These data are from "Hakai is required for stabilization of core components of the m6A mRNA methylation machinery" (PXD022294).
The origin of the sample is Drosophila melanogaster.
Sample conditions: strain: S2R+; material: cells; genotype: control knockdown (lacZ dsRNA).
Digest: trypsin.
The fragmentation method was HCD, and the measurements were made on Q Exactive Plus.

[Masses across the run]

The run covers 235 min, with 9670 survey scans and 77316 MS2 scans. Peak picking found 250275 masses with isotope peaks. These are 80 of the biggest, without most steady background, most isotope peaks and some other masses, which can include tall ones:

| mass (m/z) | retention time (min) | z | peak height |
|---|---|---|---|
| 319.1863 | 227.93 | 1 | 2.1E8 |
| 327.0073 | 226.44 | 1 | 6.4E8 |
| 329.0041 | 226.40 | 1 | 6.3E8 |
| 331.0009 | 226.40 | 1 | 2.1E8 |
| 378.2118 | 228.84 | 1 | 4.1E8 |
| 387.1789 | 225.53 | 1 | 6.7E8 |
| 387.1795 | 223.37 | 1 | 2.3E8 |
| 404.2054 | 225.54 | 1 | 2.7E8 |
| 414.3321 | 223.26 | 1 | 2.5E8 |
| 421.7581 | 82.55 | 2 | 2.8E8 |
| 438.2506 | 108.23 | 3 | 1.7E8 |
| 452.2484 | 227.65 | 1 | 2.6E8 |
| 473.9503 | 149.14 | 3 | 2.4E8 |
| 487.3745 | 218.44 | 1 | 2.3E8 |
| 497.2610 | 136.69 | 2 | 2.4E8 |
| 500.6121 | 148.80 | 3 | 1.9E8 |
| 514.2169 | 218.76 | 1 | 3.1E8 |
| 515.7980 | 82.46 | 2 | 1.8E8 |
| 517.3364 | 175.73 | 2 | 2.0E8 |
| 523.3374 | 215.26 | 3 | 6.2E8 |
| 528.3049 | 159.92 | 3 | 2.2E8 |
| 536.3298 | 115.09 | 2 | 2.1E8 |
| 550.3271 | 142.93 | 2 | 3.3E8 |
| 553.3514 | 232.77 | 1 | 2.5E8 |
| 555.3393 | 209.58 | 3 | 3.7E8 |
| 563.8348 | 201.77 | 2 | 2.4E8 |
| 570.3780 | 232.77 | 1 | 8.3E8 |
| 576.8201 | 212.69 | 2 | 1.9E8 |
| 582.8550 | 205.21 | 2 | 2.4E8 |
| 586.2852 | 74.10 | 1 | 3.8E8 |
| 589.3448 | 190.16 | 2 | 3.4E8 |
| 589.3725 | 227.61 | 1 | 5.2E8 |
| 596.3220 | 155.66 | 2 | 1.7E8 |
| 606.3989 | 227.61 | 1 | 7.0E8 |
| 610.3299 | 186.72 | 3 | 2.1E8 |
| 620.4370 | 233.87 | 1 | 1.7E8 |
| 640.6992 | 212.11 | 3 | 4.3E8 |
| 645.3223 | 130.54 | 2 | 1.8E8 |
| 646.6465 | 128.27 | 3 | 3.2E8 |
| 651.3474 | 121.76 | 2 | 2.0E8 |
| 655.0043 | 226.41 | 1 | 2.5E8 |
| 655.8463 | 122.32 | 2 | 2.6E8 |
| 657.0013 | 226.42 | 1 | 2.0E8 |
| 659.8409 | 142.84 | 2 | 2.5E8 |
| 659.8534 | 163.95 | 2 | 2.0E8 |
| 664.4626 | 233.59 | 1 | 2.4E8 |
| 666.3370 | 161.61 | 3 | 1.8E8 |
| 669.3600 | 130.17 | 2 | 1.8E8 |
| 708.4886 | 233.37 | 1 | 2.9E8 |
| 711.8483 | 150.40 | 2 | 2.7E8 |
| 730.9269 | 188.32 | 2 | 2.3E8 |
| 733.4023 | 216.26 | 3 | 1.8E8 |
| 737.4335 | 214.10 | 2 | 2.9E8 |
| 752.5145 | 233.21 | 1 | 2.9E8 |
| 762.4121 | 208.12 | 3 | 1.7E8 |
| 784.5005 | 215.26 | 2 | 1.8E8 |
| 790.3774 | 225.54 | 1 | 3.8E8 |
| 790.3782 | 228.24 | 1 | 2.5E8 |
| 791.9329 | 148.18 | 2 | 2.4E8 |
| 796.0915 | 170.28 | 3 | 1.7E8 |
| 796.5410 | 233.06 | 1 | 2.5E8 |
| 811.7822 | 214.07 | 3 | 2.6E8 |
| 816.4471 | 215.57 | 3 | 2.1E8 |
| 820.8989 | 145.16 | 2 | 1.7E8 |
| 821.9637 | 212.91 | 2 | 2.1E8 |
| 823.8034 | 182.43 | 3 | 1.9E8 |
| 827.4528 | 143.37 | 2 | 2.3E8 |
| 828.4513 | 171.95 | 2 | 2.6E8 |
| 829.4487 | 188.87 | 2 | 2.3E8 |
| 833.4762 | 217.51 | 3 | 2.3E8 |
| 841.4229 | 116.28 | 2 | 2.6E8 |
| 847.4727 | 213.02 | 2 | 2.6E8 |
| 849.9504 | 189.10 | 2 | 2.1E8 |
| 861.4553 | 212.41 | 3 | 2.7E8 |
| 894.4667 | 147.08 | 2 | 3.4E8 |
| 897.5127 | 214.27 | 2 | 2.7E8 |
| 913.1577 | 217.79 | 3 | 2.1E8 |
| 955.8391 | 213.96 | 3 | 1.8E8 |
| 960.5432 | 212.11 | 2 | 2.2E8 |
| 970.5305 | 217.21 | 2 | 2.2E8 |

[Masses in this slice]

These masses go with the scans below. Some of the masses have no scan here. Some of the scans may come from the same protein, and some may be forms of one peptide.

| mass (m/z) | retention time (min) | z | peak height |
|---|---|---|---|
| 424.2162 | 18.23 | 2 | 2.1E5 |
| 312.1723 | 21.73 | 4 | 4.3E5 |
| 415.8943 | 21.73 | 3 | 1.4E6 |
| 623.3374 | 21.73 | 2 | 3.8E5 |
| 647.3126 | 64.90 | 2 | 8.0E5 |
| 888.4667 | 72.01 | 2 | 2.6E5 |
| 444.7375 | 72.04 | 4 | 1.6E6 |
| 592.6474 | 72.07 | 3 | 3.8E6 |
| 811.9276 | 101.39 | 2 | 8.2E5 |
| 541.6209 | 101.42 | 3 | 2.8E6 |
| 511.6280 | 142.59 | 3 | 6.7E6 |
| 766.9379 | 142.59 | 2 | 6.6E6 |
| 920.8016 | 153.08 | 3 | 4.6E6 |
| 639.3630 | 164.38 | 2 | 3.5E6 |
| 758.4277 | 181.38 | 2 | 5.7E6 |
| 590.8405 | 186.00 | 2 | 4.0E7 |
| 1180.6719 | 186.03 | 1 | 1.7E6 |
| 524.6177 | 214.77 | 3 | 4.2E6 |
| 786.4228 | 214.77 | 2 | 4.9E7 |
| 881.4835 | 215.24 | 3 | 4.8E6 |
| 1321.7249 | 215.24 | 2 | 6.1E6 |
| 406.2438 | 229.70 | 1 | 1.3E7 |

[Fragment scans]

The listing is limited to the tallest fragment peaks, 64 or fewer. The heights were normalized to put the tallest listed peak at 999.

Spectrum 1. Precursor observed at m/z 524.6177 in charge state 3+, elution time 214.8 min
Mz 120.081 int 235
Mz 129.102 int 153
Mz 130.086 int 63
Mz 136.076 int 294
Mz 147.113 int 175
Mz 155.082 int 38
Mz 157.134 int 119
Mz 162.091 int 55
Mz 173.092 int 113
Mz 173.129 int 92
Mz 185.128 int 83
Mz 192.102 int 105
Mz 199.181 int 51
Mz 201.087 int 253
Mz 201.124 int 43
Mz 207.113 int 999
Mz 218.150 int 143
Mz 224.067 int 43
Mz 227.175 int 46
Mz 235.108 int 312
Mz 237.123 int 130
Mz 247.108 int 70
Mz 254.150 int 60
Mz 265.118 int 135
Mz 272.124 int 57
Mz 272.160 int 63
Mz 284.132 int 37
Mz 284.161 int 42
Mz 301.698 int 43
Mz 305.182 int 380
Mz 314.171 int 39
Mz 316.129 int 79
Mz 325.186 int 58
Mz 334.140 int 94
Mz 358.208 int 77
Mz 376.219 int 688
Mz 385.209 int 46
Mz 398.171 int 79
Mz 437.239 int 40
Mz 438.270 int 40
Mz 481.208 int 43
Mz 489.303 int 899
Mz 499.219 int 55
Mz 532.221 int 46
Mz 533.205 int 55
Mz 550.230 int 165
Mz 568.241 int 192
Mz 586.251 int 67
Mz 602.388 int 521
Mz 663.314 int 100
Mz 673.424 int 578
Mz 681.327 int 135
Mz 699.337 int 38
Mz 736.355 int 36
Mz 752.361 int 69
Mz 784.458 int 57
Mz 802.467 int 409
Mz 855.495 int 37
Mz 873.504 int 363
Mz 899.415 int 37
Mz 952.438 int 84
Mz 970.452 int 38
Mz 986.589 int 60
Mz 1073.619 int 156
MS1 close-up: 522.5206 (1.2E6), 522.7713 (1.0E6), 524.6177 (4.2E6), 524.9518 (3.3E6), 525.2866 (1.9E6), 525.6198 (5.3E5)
Possible sequences: {"SFYTSIAEALLASAK": 0.99}
Source protein: E3 ubiquitin-protein ligase hyd (hyd, P51592)
Explained peaks:
207.113 → a2
489.303 → y5
376.219 → y4
673.424 → y7
602.388 → y6
802.467 → y8
305.182 → y3
873.504 → y9
235.108 → b2
136.076 → imm Y
201.087 → internal AE
120.081 → imm F
568.241 → b5-H2O
147.113 → y1
1073.619 → y11
129.102 → y1-H2O
218.150 → y2
265.118 → internal YT
681.327 → b6-H2O
237.123 → internal YT-CO
157.134 → internal IA-CO
173.092 → internal AE-CO
952.438 → b9-H2O
185.128 → internal IA
398.171 → b3
358.208 → y4-H2O
247.108 → internal YT-H2O
752.361 → b7-H2O
586.251 → b5
130.086 → y1-NH3
272.160 → internal SIA
986.589 → y10
254.150 → internal SIA-H2O
272.124 → internal AEA
784.458 → y8-H2O
499.219 → b4
199.181 → internal LL-CO
385.209 → internal IAEA
227.175 → internal LL
301.698 → y6++
201.124 → y2-NH3
481.208 → b4-H2O
314.171 → internal IAE
970.452 → b9
699.337 → b6
855.495 → y9-H2O
899.415 → b8

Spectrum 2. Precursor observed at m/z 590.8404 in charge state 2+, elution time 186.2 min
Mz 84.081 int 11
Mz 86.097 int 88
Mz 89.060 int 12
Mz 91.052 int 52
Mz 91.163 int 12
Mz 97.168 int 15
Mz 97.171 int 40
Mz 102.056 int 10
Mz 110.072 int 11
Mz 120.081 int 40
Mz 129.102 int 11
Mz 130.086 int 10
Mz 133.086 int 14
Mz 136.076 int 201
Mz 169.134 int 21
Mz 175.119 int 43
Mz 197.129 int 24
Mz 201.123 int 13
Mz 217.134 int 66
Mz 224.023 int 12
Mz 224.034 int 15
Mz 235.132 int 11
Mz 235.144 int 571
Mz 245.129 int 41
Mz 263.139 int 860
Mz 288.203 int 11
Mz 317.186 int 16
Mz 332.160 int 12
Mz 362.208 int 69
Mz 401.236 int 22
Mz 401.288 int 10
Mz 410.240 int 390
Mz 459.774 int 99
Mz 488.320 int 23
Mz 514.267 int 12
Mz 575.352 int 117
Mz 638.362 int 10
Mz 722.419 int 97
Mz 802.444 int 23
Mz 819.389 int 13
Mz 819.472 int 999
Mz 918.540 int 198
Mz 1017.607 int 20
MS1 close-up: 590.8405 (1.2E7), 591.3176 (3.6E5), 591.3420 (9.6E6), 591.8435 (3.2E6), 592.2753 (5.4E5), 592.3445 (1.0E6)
Possible sequences: {"YVVPFSSILR": 0.99}
Source protein: E3 ubiquitin-protein ligase hyd (hyd, P51592)
Explained peaks:
819.472 → y7
263.139 → b2
235.144 → a2
410.240 → y7++
136.076 → imm Y
918.540 → y8
575.352 → y5
459.774 → y8++
722.419 → y6
86.097 → imm L/I
362.208 → b3
175.119 → y1
245.129 → b2-H2O
120.081 → imm F
197.129 → internal VP
802.444 → y7-NH3
488.320 → y4
401.236 → y7-H2O++
169.134 → internal VP-CO
1017.607 → y9
201.123 → internal SI
332.160 → internal PFS
288.203 → y2
401.288 → y3

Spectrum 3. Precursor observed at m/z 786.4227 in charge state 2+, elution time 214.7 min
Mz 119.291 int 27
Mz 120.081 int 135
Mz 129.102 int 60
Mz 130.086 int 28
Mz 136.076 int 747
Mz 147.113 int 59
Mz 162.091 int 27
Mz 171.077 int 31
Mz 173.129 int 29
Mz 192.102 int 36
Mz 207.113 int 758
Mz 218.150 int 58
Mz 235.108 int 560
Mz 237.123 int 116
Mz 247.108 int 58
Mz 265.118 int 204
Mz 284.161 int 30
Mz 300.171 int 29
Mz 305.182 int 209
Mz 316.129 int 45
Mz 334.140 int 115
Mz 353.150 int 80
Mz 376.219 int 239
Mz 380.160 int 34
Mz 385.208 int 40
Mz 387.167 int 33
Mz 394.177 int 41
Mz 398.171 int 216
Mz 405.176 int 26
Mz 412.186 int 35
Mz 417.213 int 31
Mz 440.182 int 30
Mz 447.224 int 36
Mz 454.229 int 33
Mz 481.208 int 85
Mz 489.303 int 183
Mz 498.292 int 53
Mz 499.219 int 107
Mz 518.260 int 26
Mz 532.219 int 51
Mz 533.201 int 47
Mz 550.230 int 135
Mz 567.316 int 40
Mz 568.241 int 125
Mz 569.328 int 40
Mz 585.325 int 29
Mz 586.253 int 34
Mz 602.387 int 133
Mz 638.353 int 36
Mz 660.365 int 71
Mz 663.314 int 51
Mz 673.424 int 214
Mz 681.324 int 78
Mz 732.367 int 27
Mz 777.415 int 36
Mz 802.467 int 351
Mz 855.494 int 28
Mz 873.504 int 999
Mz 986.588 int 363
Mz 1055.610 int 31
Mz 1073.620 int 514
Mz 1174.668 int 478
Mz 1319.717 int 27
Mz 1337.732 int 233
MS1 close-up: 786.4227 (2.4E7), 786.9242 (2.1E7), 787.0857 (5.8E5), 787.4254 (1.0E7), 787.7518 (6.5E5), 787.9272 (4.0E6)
Same neutral mass as scan 1, at another charge and at about the same time. Recurring here: scan 1's y4, y5, y6, y7, y8, y9, y10 and y11.
Possible sequences: {"SFYTSIAEALLASAK": 0.99}
Source protein: E3 ubiquitin-protein ligase hyd (hyd, P51592)
Explained peaks:
873.504 → y9
207.113 → a2
136.076 → imm Y
235.108 → b2
1073.620 → y11
1174.668 → y12
986.588 → y10
802.467 → y8
376.219 → y4
1337.732 → y13
398.171 → b3
673.424 → y7
305.182 → y3
265.118 → internal YT
489.303 → y5
120.081 → imm F
602.387 → y6
568.241 → b5-H2O
237.123 → internal YT-CO
499.219 → b4
481.208 → b4-H2O
681.324 → b6-H2O
660.365 → y13-H2O++
129.102 → y1-H2O
147.113 → y1
247.108 → internal YT-H2O
218.150 → y2
394.177 → internal FYT-H2O
385.208 → internal IAEA
777.415 → parent-H2O++
412.186 → internal FYT
380.160 → b3-H2O
586.253 → b5
1055.610 → y11-H2O
130.086 → y1-NH3
855.494 → y9-H2O
1319.717 → y13-H2O

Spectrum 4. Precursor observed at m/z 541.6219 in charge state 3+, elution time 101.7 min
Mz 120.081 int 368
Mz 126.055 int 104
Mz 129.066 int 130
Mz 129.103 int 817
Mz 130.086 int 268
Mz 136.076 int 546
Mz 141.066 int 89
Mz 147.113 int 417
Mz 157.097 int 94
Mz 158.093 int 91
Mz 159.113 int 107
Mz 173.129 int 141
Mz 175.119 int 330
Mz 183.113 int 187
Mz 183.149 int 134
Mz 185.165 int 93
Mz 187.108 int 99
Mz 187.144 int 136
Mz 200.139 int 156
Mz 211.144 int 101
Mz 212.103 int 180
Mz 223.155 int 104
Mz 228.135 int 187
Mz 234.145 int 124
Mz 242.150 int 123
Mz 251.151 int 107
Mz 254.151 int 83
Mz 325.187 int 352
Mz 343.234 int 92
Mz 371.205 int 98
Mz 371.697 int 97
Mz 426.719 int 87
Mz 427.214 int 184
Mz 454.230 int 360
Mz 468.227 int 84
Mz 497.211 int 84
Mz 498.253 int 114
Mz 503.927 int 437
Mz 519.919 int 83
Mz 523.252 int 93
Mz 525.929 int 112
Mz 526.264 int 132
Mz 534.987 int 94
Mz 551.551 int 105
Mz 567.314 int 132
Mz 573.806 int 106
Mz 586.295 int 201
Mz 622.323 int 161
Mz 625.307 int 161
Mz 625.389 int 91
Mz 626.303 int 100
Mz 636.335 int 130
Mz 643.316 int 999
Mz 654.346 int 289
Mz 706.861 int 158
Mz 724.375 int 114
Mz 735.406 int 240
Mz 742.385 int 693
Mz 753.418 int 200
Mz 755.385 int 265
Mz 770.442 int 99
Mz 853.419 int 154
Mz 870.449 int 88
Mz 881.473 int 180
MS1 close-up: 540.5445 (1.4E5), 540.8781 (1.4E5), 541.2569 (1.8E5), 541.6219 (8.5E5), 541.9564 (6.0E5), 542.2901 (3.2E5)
Possible sequences: {"IPNLESVQVGTNHSK": 0.99}
Source protein: E3 ubiquitin-protein ligase hyd (hyd, P51592)
Explained peaks:
643.316 → y6
129.103 → y1-H2O
742.385 → y7
503.927 → y14+++
147.113 → y1
454.230 → internal PNLE
325.187 → b3
654.346 → b6
130.086 → y1-NH3
755.385 → y14++
735.406 → b7-H2O
586.295 → y5
753.418 → b7
228.135 → internal NL
427.214 → y8-NH3++
212.103 → internal PN
881.473 → b8
625.307 → y6-H2O
706.861 → y13++
200.139 → internal NL-CO
853.419 → y8-NH3
183.149 → a2
567.314 → b5
636.335 → b6-H2O
234.145 → y2
724.375 → y7-H2O
159.113 → internal SV-CO
211.144 → b2
187.108 → internal SV
371.205 → y3
371.697 → y7++
157.097 → internal VG
870.449 → y8
426.719 → y8-H2O++

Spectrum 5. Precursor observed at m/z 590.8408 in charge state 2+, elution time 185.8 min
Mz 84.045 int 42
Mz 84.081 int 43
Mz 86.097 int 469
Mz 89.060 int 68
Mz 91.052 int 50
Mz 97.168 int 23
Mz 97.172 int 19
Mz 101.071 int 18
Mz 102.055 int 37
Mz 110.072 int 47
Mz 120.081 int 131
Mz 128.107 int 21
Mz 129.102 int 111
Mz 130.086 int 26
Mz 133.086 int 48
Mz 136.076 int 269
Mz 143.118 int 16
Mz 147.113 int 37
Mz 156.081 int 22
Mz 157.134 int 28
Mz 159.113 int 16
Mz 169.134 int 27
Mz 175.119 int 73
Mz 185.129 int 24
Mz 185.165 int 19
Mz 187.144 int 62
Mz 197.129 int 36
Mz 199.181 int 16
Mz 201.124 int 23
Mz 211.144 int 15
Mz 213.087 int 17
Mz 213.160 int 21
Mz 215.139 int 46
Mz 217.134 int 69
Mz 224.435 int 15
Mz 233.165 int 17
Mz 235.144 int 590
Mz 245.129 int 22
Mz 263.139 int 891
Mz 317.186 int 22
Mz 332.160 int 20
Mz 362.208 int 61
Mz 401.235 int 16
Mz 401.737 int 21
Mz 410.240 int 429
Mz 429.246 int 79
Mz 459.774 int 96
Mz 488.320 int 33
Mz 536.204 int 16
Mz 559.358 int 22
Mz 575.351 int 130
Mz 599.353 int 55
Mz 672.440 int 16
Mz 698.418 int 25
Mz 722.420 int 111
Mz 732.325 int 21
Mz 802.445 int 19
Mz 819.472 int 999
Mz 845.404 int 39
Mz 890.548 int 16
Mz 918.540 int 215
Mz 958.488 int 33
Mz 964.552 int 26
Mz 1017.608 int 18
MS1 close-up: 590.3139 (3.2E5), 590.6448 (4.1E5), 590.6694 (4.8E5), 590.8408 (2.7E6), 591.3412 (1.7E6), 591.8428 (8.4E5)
The same precursor as scan 2 and at about the same time. Recurring here: scan 2's y4, y5, y6, y7, y7++, y8, y8++ and y9.
Possible sequences: {"YVVPFSSILR": 0.99}
Source protein: E3 ubiquitin-protein ligase hyd (hyd, P51592)
Explained peaks:
819.472 → y7
263.139 → b2
235.144 → a2
86.097 → imm L/I
410.240 → y7++
136.076 → imm Y
918.540 → y8
120.081 → imm F
575.351 → y5
722.420 → y6
459.774 → y8++
175.119 → y1
362.208 → b3
197.129 → internal VP
488.320 → y4
169.134 → internal VP-CO
201.124 → internal SI
245.129 → b2-H2O
332.160 → internal PFS
802.445 → y7-NH3
1017.608 → y9
401.235 → y7-H2O++

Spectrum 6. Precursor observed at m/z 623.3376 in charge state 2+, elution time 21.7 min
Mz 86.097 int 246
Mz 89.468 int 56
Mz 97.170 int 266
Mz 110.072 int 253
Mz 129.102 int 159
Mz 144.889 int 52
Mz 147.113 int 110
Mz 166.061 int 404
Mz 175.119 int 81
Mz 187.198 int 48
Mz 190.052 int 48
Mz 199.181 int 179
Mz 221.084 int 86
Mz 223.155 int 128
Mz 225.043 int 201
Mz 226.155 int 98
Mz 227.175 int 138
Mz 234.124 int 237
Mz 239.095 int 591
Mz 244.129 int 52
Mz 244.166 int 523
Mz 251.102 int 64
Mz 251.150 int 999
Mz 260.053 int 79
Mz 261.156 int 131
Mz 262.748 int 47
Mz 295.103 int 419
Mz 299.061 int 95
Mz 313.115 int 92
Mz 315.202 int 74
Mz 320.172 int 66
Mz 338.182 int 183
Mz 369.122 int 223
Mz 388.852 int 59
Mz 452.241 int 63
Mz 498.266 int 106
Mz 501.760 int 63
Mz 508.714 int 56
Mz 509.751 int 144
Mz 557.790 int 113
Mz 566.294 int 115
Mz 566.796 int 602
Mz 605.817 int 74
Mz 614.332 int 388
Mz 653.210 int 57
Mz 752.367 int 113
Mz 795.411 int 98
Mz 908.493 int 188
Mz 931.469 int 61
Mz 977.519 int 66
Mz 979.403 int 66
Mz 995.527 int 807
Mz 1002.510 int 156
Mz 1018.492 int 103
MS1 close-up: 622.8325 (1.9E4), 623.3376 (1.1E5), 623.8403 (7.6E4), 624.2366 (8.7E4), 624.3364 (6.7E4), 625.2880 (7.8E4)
Possible sequences: {"IHSINQTHAPK": 0.99}
Source protein: E3 ubiquitin-protein ligase hyd (hyd, P51592)
Explained peaks:
251.150 → b2
995.527 → y9
566.796 → y10++
244.166 → y2
614.332 → parent-H2O++
110.072 → imm H
86.097 → imm L/I
908.493 → y8
338.182 → b3
129.102 → y1-H2O
1002.510 → b9
223.155 → a2
557.790 → y10-H2O++
147.113 → y1
498.266 → y9++
795.411 → y7
226.155 → y2-H2O
315.202 → y3
320.172 → b3-H2O
977.519 → y9-H2O
501.760 → b9++
931.469 → b8

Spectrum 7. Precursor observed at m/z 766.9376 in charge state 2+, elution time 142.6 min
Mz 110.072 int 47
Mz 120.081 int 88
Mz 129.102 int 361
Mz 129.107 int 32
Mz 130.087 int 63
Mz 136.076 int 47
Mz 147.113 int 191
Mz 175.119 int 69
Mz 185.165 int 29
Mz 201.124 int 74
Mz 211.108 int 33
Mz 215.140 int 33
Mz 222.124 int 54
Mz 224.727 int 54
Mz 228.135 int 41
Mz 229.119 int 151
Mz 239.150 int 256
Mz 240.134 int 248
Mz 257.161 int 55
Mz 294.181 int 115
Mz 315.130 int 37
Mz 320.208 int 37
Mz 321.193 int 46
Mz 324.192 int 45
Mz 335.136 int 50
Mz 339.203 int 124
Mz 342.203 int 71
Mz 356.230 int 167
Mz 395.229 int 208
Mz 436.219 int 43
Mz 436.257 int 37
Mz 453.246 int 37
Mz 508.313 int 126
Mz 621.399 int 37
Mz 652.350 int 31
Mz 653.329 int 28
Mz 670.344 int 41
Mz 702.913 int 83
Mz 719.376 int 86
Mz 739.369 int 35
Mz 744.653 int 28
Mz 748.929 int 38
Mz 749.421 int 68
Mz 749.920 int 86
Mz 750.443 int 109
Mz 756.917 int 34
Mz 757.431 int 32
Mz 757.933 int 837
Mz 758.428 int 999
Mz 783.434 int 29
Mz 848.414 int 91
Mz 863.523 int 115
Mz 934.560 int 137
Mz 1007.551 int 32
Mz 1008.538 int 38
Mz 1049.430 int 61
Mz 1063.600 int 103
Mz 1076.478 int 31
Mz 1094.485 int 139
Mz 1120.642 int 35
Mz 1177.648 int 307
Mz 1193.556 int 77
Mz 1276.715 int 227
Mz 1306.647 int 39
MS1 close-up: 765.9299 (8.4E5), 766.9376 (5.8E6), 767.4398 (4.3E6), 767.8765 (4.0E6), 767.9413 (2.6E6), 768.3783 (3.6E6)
Possible sequences: {"QKVNEAIEIITFK": 0.99}
Source protein: E3 ubiquitin-protein ligase hyd (hyd, P51592)
Explained peaks:
758.428 → parent-NH3++
757.933 → parent-H2O++
129.102 → y1-H2O
1177.648 → y10
239.150 → b2-H2O
240.134 → b2-NH3
1276.715 → y11
395.229 → y3
147.113 → y1
356.230 → b3
934.560 → y8
508.313 → y4
339.203 → b3-NH3
294.181 → y2
863.523 → y7
750.443 → y6
1063.600 → y9
120.081 → imm F
702.913 → y12++
130.087 → y1-NH3
257.161 → b2
1008.538 → b9-NH3
453.246 → b4-NH3
621.399 → y5
315.130 → internal NEA
1120.642 → b10-H2O
215.140 → internal IT
1007.551 → b9-H2O
783.434 → b7
653.329 → b6-NH3

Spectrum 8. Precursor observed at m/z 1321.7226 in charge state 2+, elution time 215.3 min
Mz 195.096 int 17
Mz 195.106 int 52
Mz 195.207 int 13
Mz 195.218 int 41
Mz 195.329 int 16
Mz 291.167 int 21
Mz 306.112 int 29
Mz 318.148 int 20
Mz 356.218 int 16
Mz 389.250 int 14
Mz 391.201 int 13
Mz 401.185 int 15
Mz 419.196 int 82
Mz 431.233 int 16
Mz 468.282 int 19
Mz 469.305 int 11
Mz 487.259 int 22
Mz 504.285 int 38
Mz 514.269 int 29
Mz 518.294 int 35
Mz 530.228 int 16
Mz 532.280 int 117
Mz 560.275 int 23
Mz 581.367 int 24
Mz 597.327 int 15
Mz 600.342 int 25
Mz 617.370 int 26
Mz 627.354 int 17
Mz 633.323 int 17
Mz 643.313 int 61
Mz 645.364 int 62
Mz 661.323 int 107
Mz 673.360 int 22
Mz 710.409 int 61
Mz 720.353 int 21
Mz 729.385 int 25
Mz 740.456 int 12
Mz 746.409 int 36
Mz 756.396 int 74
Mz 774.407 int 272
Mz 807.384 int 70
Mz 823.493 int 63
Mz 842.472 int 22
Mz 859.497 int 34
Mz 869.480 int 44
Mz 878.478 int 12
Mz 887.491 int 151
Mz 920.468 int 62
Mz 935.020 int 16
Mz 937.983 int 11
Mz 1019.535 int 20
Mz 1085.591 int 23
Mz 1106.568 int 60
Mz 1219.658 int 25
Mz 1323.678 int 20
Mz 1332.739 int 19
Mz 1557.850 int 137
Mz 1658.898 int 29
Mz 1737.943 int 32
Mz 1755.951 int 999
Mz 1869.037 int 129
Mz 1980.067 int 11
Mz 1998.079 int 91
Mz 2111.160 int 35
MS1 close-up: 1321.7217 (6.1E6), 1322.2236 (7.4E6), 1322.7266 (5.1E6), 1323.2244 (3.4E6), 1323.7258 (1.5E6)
Possible sequences: {"ITGM[+15.9949]LLEIPTPQLLSVISSDETLR": 0.99}
Source protein: E3 ubiquitin-protein ligase hyd (hyd, P51592)
Explained peaks:
1755.951 → y16
774.407 → b7
887.491 → b8
1557.850 → y14
1869.037 → y17
532.280 → b5
1998.079 → y18
419.196 → b4
756.396 → b7-H2O
807.384 → y7
823.493 → b8-CH4SO
920.468 → y8
645.364 → b6
710.409 → b7-CH4SO
1106.568 → y10
869.480 → b8-H2O
504.285 → a5
746.409 → a7
2111.160 → y19
518.294 → y4
859.497 → a8
1737.943 → y16-H2O
1658.898 → y15
306.112 → internal TGM[+15.9949]
514.269 → b5-H2O
617.370 → a6
1219.658 → y11
581.367 → b6-CH4SO
1085.591 → b10
720.353 → y6
1019.535 → y9
318.148 → internal GM[+15.9949]L
468.282 → b5-CH4SO
1332.739 → y12
633.323 → y5
627.354 → b6-H2O
356.218 → internal LLE
935.020 → y17++
431.233 → internal GM[+15.9949]LL
401.185 → b4-H2O
389.250 → y3
391.201 → a4
878.478 → y16++
469.305 → internal LLEI
1980.067 → y18-H2O

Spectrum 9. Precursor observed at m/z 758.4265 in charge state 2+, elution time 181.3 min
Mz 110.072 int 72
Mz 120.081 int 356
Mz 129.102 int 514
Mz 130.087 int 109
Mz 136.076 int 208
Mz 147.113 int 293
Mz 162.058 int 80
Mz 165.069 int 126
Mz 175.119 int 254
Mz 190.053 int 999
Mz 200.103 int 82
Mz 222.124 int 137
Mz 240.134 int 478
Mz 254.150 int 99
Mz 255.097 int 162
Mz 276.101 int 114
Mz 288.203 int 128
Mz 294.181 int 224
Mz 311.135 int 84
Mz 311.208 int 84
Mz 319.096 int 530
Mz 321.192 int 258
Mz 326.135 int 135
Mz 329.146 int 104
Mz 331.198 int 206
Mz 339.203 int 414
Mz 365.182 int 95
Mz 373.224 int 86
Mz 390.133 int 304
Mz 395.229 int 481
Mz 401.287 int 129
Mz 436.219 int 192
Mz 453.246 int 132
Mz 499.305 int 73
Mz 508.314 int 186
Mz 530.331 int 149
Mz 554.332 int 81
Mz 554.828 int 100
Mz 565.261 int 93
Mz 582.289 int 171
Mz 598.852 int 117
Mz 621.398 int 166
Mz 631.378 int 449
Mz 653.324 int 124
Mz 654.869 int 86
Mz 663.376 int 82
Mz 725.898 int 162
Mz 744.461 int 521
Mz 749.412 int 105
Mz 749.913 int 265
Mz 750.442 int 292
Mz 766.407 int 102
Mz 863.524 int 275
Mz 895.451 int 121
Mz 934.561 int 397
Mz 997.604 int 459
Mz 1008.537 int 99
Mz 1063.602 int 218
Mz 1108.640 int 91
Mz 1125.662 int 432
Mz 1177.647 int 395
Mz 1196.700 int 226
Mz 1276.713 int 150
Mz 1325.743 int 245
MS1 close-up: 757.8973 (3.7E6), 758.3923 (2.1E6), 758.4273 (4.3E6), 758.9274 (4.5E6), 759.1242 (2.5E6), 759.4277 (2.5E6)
Compared with scan 7, this peptide measures about 17.02 Da lighter. Recurring here: scan 7's y4, y5, y6, y7, y8, y9, y10 and y11. Shifted by that mass: that scan's b2 to 240.134, b3 to 339.203, b7 to 766.407.
Possible sequences: {"[-17.0265]-QKVNEAIEIITFK": 0.99}
Source protein: E3 ubiquitin-protein ligase hyd (hyd, P51592)
Explained peaks:
129.102 → y1-H2O
395.229 → y3
240.134 → b2
339.203 → b3
934.561 → y8
1177.647 → y10
120.081 → imm F
147.113 → y1
750.442 → y6
863.524 → y7
749.913 → parent-NH3++
321.192 → b3-H2O
294.181 → y2
1063.602 → y9
436.219 → b4-NH3
508.314 → y4
582.289 → b5
621.398 → y5
1276.713 → y11
222.124 → b2-H2O
453.246 → b4
653.324 → b6
895.451 → b8
130.087 → y1-NH3
766.407 → b7
1008.537 → b9
565.261 → b5-NH3
311.208 → a3

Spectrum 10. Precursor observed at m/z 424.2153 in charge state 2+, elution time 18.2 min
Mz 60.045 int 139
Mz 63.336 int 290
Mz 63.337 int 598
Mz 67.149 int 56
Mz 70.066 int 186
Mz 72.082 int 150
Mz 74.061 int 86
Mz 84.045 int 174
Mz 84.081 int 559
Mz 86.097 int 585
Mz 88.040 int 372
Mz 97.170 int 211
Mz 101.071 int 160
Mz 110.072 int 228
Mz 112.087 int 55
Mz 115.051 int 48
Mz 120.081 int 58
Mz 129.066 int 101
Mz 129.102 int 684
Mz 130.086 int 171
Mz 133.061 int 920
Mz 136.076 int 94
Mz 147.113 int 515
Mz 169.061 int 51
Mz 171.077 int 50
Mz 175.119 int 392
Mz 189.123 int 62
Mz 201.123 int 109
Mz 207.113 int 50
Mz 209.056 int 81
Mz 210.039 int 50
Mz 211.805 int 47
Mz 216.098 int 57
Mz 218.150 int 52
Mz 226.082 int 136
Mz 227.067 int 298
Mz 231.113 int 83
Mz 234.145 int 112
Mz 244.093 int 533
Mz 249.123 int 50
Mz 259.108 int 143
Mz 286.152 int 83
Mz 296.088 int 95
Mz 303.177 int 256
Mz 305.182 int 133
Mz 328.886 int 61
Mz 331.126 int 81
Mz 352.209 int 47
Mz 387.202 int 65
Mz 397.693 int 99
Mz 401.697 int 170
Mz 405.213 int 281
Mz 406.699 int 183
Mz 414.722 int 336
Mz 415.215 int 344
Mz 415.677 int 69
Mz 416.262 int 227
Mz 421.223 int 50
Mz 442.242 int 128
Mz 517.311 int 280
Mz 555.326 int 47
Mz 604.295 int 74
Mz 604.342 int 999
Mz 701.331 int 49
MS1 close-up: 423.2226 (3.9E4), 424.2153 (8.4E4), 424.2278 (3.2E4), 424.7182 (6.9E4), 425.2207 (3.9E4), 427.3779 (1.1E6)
Possible sequences: {"DQSTLQR": 0.80}
Source protein: E3 ubiquitin-protein ligase hyd (hyd, P51592), if the peptide is right
Explained peaks:
604.342 → y5
86.097 → imm L/I
244.093 → b2
175.119 → y1
88.040 → a1
415.215 → parent-H2O++
227.067 → b2-NH3
517.311 → y4
303.177 → y2
416.262 → y3
84.045 → imm Q-NH3
101.071 → imm Q
60.045 → imm S
226.082 → b2-H2O
74.061 → imm T
286.152 → y2-NH3
331.126 → b3
216.098 → a2
112.087 → imm R-NH3

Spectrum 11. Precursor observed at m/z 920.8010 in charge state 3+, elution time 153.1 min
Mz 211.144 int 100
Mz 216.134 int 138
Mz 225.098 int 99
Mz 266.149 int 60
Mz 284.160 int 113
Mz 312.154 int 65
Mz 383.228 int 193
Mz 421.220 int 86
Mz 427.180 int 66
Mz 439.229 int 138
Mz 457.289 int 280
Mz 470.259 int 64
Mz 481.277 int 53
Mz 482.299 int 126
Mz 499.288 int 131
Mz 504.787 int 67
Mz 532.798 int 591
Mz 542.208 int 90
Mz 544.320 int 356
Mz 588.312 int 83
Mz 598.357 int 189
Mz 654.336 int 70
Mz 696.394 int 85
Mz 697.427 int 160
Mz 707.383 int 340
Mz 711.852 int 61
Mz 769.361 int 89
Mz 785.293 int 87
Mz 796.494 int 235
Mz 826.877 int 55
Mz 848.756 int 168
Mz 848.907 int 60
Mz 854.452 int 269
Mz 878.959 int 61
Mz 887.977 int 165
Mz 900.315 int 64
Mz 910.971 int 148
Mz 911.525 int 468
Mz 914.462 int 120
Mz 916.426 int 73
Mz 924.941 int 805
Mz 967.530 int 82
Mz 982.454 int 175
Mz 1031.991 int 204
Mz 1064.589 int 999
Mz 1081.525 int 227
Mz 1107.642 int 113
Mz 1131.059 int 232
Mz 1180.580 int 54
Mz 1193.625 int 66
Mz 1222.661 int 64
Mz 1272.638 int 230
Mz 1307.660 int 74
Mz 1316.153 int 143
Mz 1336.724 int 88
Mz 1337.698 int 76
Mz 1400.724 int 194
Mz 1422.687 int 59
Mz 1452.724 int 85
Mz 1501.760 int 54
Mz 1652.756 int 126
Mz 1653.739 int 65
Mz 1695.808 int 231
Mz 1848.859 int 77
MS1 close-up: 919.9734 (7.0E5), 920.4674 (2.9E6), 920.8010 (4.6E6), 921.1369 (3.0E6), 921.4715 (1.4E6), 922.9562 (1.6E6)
Possible sequences: {"KSPSVVVVDPVDDDNEPLFYSPGKR as its M+1 isotope": 0.99}
Source protein: E3 ubiquitin-protein ligase hyd (hyd, P51592)
Explained peaks:
1064.589 → y9
924.941 → y16++
532.798 → y9++
911.525 → b9
544.320 → y5
707.383 → y6
457.289 → y4
854.452 → y7
796.494 → b8
1131.059 → y20++
1695.808 → b16
1272.638 → y23++
1081.525 → y19++
1031.991 → y18++
383.228 → internal PSVV
598.357 → b6
982.454 → y17++
848.756 → y23+++
697.427 → b7
1316.153 → y24++
216.134 → b2
499.288 → b5
482.299 → internal PSVVV
1652.756 → y14
914.462 → parent-H2O+++
284.160 → internal PSV
1107.642 → b11
211.144 → internal PL
542.208 → internal PVDDD
769.361 → y13++
1452.724 → b14
588.312 → y10-H2O++
967.530 → y8
1848.859 → y16
1337.698 → b13
916.426 → y16-NH3++
654.336 → y11++
504.787 → b10++
427.180 → internal DPVD
1193.625 → y10
312.154 → internal VDP
1222.661 → b12
711.852 → y12++
266.149 → internal PSV-H2O
826.877 → y14++
481.277 → b5-H2O

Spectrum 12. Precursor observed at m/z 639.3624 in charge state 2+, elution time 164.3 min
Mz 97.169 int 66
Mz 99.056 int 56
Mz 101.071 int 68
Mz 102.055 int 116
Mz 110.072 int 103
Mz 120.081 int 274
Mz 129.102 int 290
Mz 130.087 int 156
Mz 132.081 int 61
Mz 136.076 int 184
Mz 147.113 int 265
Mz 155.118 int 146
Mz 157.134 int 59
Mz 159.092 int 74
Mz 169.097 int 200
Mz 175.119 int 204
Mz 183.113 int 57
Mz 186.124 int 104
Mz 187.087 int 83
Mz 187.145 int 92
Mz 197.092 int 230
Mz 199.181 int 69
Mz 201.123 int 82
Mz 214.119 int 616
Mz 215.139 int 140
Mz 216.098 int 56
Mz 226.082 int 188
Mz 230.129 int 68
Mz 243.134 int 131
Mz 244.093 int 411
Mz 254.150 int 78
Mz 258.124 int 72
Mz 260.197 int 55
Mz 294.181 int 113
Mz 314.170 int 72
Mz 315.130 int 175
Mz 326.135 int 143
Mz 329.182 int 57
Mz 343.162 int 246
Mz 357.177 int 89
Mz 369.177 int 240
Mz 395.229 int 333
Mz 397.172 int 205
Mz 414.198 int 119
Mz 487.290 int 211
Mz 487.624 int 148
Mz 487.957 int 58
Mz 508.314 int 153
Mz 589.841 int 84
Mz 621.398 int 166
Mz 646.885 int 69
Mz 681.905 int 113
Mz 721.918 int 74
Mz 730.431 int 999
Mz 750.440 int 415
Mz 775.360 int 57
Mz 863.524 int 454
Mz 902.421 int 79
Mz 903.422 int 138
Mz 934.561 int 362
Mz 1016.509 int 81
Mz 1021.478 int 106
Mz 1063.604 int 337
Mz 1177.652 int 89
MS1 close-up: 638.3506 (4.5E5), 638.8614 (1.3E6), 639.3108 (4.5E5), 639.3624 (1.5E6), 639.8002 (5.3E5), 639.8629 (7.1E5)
Possible sequences: {"VNEAIEIITFK as its M+1 isotope": 0.99}
Source protein: E3 ubiquitin-protein ligase hyd (hyd, P51592)
Explained peaks:
214.119 → b2
863.524 → y7
750.440 → y6
244.093 → internal NE
934.561 → y8
1063.604 → y9
395.229 → y3
129.102 → y1-H2O
120.081 → imm F
147.113 → y1
343.162 → b3
197.092 → b2-NH3
397.172 → b4-NH3
226.082 → internal NE-H2O
315.130 → internal NEA
621.398 → y5
130.087 → y1-NH3
508.314 → y4
326.135 → b3-NH3
215.139 → internal IT
243.134 → internal IE
414.198 → b4
102.055 → imm E
294.181 → y2
186.124 → a2
187.145 → internal IT-CO
1177.652 → y10
314.170 → internal EAI
216.098 → internal NE-CO

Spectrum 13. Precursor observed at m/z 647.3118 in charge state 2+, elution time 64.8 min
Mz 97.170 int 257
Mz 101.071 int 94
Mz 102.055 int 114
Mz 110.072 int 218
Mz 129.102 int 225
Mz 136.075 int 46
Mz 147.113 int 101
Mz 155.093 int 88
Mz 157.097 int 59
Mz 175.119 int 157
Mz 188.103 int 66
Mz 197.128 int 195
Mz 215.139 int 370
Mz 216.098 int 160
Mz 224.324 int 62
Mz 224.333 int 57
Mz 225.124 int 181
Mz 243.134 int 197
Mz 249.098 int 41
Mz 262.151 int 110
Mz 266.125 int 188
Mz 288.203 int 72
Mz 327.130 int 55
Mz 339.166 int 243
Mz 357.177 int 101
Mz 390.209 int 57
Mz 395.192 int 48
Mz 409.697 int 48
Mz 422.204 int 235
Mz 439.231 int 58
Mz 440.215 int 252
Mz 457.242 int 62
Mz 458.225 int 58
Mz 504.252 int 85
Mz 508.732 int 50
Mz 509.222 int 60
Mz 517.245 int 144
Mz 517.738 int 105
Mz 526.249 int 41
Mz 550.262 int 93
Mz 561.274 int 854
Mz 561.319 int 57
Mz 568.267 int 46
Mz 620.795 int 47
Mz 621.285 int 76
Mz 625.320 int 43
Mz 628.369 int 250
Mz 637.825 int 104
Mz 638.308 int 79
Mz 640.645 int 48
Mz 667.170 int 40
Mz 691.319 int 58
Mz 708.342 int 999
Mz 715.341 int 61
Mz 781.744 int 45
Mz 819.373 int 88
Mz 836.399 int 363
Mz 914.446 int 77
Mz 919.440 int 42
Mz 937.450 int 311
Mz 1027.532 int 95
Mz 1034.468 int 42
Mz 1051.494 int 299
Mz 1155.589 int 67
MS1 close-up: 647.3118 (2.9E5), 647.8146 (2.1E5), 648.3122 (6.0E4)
Possible sequences: {"ELNTQFGNQSR": 0.99}
Source protein: E3 ubiquitin-protein ligase hyd (hyd, P51592)
Explained peaks:
708.342 → y6
561.274 → y5
215.139 → a2
836.399 → y7
937.450 → y8
1051.494 → y9
440.215 → b4-H2O
339.166 → b3-H2O
243.134 → b2
225.124 → b2-H2O
216.098 → internal NT
175.119 → y1
517.245 → y9-H2O++
102.055 → a1
262.151 → y2
517.738 → y9-NH3++
357.177 → b3
101.071 → imm Q
819.373 → y7-NH3
504.252 → y4
638.308 → parent-H2O++
188.103 → internal NT-CO
457.242 → internal LNTQ
715.341 → b6-H2O
691.319 → y6-NH3
458.225 → b4
390.209 → y3
409.697 → y7-H2O++
568.267 → b5-H2O
919.440 → y8-H2O
1034.468 → y9-NH3
526.249 → y9++

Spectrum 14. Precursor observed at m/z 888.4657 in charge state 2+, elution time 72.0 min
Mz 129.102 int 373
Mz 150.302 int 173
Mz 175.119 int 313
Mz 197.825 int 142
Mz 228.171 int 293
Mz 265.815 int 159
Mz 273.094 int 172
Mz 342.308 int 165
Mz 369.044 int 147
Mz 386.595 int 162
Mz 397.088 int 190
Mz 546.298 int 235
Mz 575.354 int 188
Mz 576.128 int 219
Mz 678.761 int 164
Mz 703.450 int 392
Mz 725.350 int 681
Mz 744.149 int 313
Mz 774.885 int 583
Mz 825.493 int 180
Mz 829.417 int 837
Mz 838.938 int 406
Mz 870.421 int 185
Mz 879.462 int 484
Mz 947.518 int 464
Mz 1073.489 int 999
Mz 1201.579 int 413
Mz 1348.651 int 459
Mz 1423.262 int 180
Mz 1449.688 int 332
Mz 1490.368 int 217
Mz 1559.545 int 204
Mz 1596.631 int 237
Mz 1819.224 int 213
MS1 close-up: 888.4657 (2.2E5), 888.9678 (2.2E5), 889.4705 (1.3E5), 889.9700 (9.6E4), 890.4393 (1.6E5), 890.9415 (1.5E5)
Possible sequences: {"VKVTFKDEPGEGSGVAR": 0.99}
Source protein: E3 ubiquitin-protein ligase hyd (hyd, P51592)
Explained peaks:
1073.489 → y11
829.417 → y9
725.350 → y14++
774.885 → y15++
879.462 → parent-H2O++
947.518 → b8
1348.651 → y13
1201.579 → y12
838.938 → y16++
703.450 → b6
1449.688 → y14
175.119 → y1
228.171 → b2
546.298 → y6
575.354 → b5

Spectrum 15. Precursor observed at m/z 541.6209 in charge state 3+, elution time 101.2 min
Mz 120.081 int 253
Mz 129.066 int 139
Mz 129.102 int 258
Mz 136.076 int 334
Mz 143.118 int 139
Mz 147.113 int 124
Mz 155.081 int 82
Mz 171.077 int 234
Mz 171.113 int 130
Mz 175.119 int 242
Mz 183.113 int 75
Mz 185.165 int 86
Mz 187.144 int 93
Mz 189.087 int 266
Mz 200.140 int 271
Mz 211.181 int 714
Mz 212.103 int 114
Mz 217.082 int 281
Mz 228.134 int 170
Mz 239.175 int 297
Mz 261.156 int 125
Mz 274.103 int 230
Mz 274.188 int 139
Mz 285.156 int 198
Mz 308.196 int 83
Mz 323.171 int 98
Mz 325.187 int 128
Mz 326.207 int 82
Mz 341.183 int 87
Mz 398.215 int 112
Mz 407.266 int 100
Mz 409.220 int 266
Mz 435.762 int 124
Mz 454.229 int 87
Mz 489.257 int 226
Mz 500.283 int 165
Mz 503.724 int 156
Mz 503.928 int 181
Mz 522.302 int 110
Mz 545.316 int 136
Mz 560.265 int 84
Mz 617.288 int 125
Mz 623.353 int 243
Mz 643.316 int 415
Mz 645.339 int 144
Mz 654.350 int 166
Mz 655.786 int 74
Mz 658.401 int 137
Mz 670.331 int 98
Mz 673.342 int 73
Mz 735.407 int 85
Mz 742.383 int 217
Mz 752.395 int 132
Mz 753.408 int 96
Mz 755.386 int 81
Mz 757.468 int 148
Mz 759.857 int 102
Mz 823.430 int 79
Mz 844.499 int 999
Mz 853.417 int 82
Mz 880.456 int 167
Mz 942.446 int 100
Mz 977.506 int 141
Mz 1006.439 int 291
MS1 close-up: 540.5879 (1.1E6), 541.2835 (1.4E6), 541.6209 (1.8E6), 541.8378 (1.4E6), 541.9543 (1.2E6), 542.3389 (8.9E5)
The same precursor as scan 4 and at about the same time. Recurring here: scan 4's b3, b6, b7, y1, y6, y7, y14++ and y14+++.
Possible sequences: {"IPNLESVQVGTNHSK": 0.90}
Source protein: E3 ubiquitin-protein ligase hyd (hyd, P51592)
Explained peaks:
643.316 → y6
129.102 → y1-H2O
742.383 → y7
503.928 → y14+++
654.350 → b6
325.187 → b3
147.113 → y1
753.408 → b7
735.407 → b7-H2O
853.417 → y8-NH3
755.386 → y14++

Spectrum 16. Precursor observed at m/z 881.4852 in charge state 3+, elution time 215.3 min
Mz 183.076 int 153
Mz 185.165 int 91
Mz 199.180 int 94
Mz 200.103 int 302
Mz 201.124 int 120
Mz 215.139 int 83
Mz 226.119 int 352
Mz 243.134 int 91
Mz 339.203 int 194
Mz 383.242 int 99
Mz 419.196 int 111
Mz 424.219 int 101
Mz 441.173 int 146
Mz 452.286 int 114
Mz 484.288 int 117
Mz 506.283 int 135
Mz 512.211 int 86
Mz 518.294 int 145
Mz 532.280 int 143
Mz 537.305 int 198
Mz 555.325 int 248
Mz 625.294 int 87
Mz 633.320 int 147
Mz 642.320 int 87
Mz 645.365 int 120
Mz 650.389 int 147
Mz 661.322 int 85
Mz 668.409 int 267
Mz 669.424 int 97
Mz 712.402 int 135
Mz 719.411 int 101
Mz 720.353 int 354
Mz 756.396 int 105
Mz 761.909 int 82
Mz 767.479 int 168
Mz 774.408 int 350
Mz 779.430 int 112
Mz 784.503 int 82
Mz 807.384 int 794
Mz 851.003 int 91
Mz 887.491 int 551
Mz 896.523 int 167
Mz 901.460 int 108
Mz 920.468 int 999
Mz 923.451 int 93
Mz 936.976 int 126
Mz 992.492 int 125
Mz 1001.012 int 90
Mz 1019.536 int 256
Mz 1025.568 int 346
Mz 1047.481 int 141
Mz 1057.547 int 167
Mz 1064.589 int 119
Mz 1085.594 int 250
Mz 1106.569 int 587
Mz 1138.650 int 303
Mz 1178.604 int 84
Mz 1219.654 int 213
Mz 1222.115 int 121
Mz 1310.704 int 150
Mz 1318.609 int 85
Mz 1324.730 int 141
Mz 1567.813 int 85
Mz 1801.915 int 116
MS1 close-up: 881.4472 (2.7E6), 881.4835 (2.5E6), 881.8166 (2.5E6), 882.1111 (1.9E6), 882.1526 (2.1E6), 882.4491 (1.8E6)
The same neutral mass as scan 8, in a different charge state and at about the same time. Shared peaks include that scan's y4, y5, y6, y7, y8, y9, y10 and y11.
Possible sequences: {"ITGM[+15.9949]LLEIPTPQLLSVISSDETLR": 0.99}
Source protein: E3 ubiquitin-protein ligase hyd (hyd, P51592)
Explained peaks:
920.468 → y8
807.384 → y7
1106.569 → y10
887.491 → b8
720.353 → y6
226.119 → internal PQ
774.408 → b7
1019.536 → y9
1085.594 → b10
1219.654 → y11
537.305 → internal PTPQL
339.203 → internal PQL
1310.704 → b12
633.320 → y5
650.389 → internal PTPQLL
518.294 → y4
532.280 → b5
201.124 → internal LS
645.365 → b6
452.286 → internal PQLL
779.430 → y14++
419.196 → b4
756.396 → b7-H2O
424.219 → internal PTPQ
243.134 → internal LE
215.139 → b2
Another precursor seems to contribute: AQSGNALQASFDQWLEQVLATHVK, charge 3, m/z 881.12; its peaks: b2 200.103, y3 383.242, y4 484.288, y5 555.325, b7 642.320, y6 668.409, y7 767.479, b13 1318.609

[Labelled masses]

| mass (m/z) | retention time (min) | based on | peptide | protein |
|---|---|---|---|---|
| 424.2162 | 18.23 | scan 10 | DQSTLQR (uncertain) | hyd, if the peptide is right |
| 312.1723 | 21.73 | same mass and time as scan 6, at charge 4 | IHSINQTHAPK | hyd |
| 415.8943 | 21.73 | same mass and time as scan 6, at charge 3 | IHSINQTHAPK | hyd |
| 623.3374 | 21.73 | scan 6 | IHSINQTHAPK | hyd |
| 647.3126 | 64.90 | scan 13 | ELNTQFGNQSR | hyd |
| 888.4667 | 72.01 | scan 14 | VKVTFKDEPGEGSGVAR | hyd |
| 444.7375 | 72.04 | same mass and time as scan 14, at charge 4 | VKVTFKDEPGEGSGVAR | hyd |
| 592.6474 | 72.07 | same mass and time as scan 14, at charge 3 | VKVTFKDEPGEGSGVAR | hyd |
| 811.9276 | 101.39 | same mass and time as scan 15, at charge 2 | IPNLESVQVGTNHSK | hyd |
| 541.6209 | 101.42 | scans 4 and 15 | IPNLESVQVGTNHSK | hyd |
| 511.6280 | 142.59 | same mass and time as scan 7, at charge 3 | QKVNEAIEIITFK | hyd |
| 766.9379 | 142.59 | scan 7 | QKVNEAIEIITFK | hyd |
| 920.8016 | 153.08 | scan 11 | KSPSVVVVDPVDDDNEPLFYSPGKR as its M+1 isotope | hyd |
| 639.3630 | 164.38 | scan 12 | VNEAIEIITFK as its M+1 isotope | hyd |
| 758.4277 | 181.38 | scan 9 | [-17.0265]-QKVNEAIEIITFK | hyd |
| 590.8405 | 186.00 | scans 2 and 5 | YVVPFSSILR | hyd |
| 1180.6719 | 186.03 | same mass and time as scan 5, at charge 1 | YVVPFSSILR | hyd |
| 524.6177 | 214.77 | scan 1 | SFYTSIAEALLASAK | hyd |
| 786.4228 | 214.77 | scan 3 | SFYTSIAEALLASAK | hyd |
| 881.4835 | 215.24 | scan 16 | ITGM[+15.9949]LLEIPTPQLLSVISSDETLR | hyd |
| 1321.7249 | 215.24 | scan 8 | ITGM[+15.9949]LLEIPTPQLLSVISSDETLR | hyd |
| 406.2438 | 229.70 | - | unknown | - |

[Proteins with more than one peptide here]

- Scans 1, 2, 3, 4, 5, 6, 7, 8, 9, 11, 12, 13, 14, 15 and 16: 10 peptides of E3 ubiquitin-protein ligase hyd (hyd, P51592). These scans cover residues 2361-2371, 2382-2438, 2512-2559 and 2573-2597 of its 2885 residues. Scan 10 may belong here too.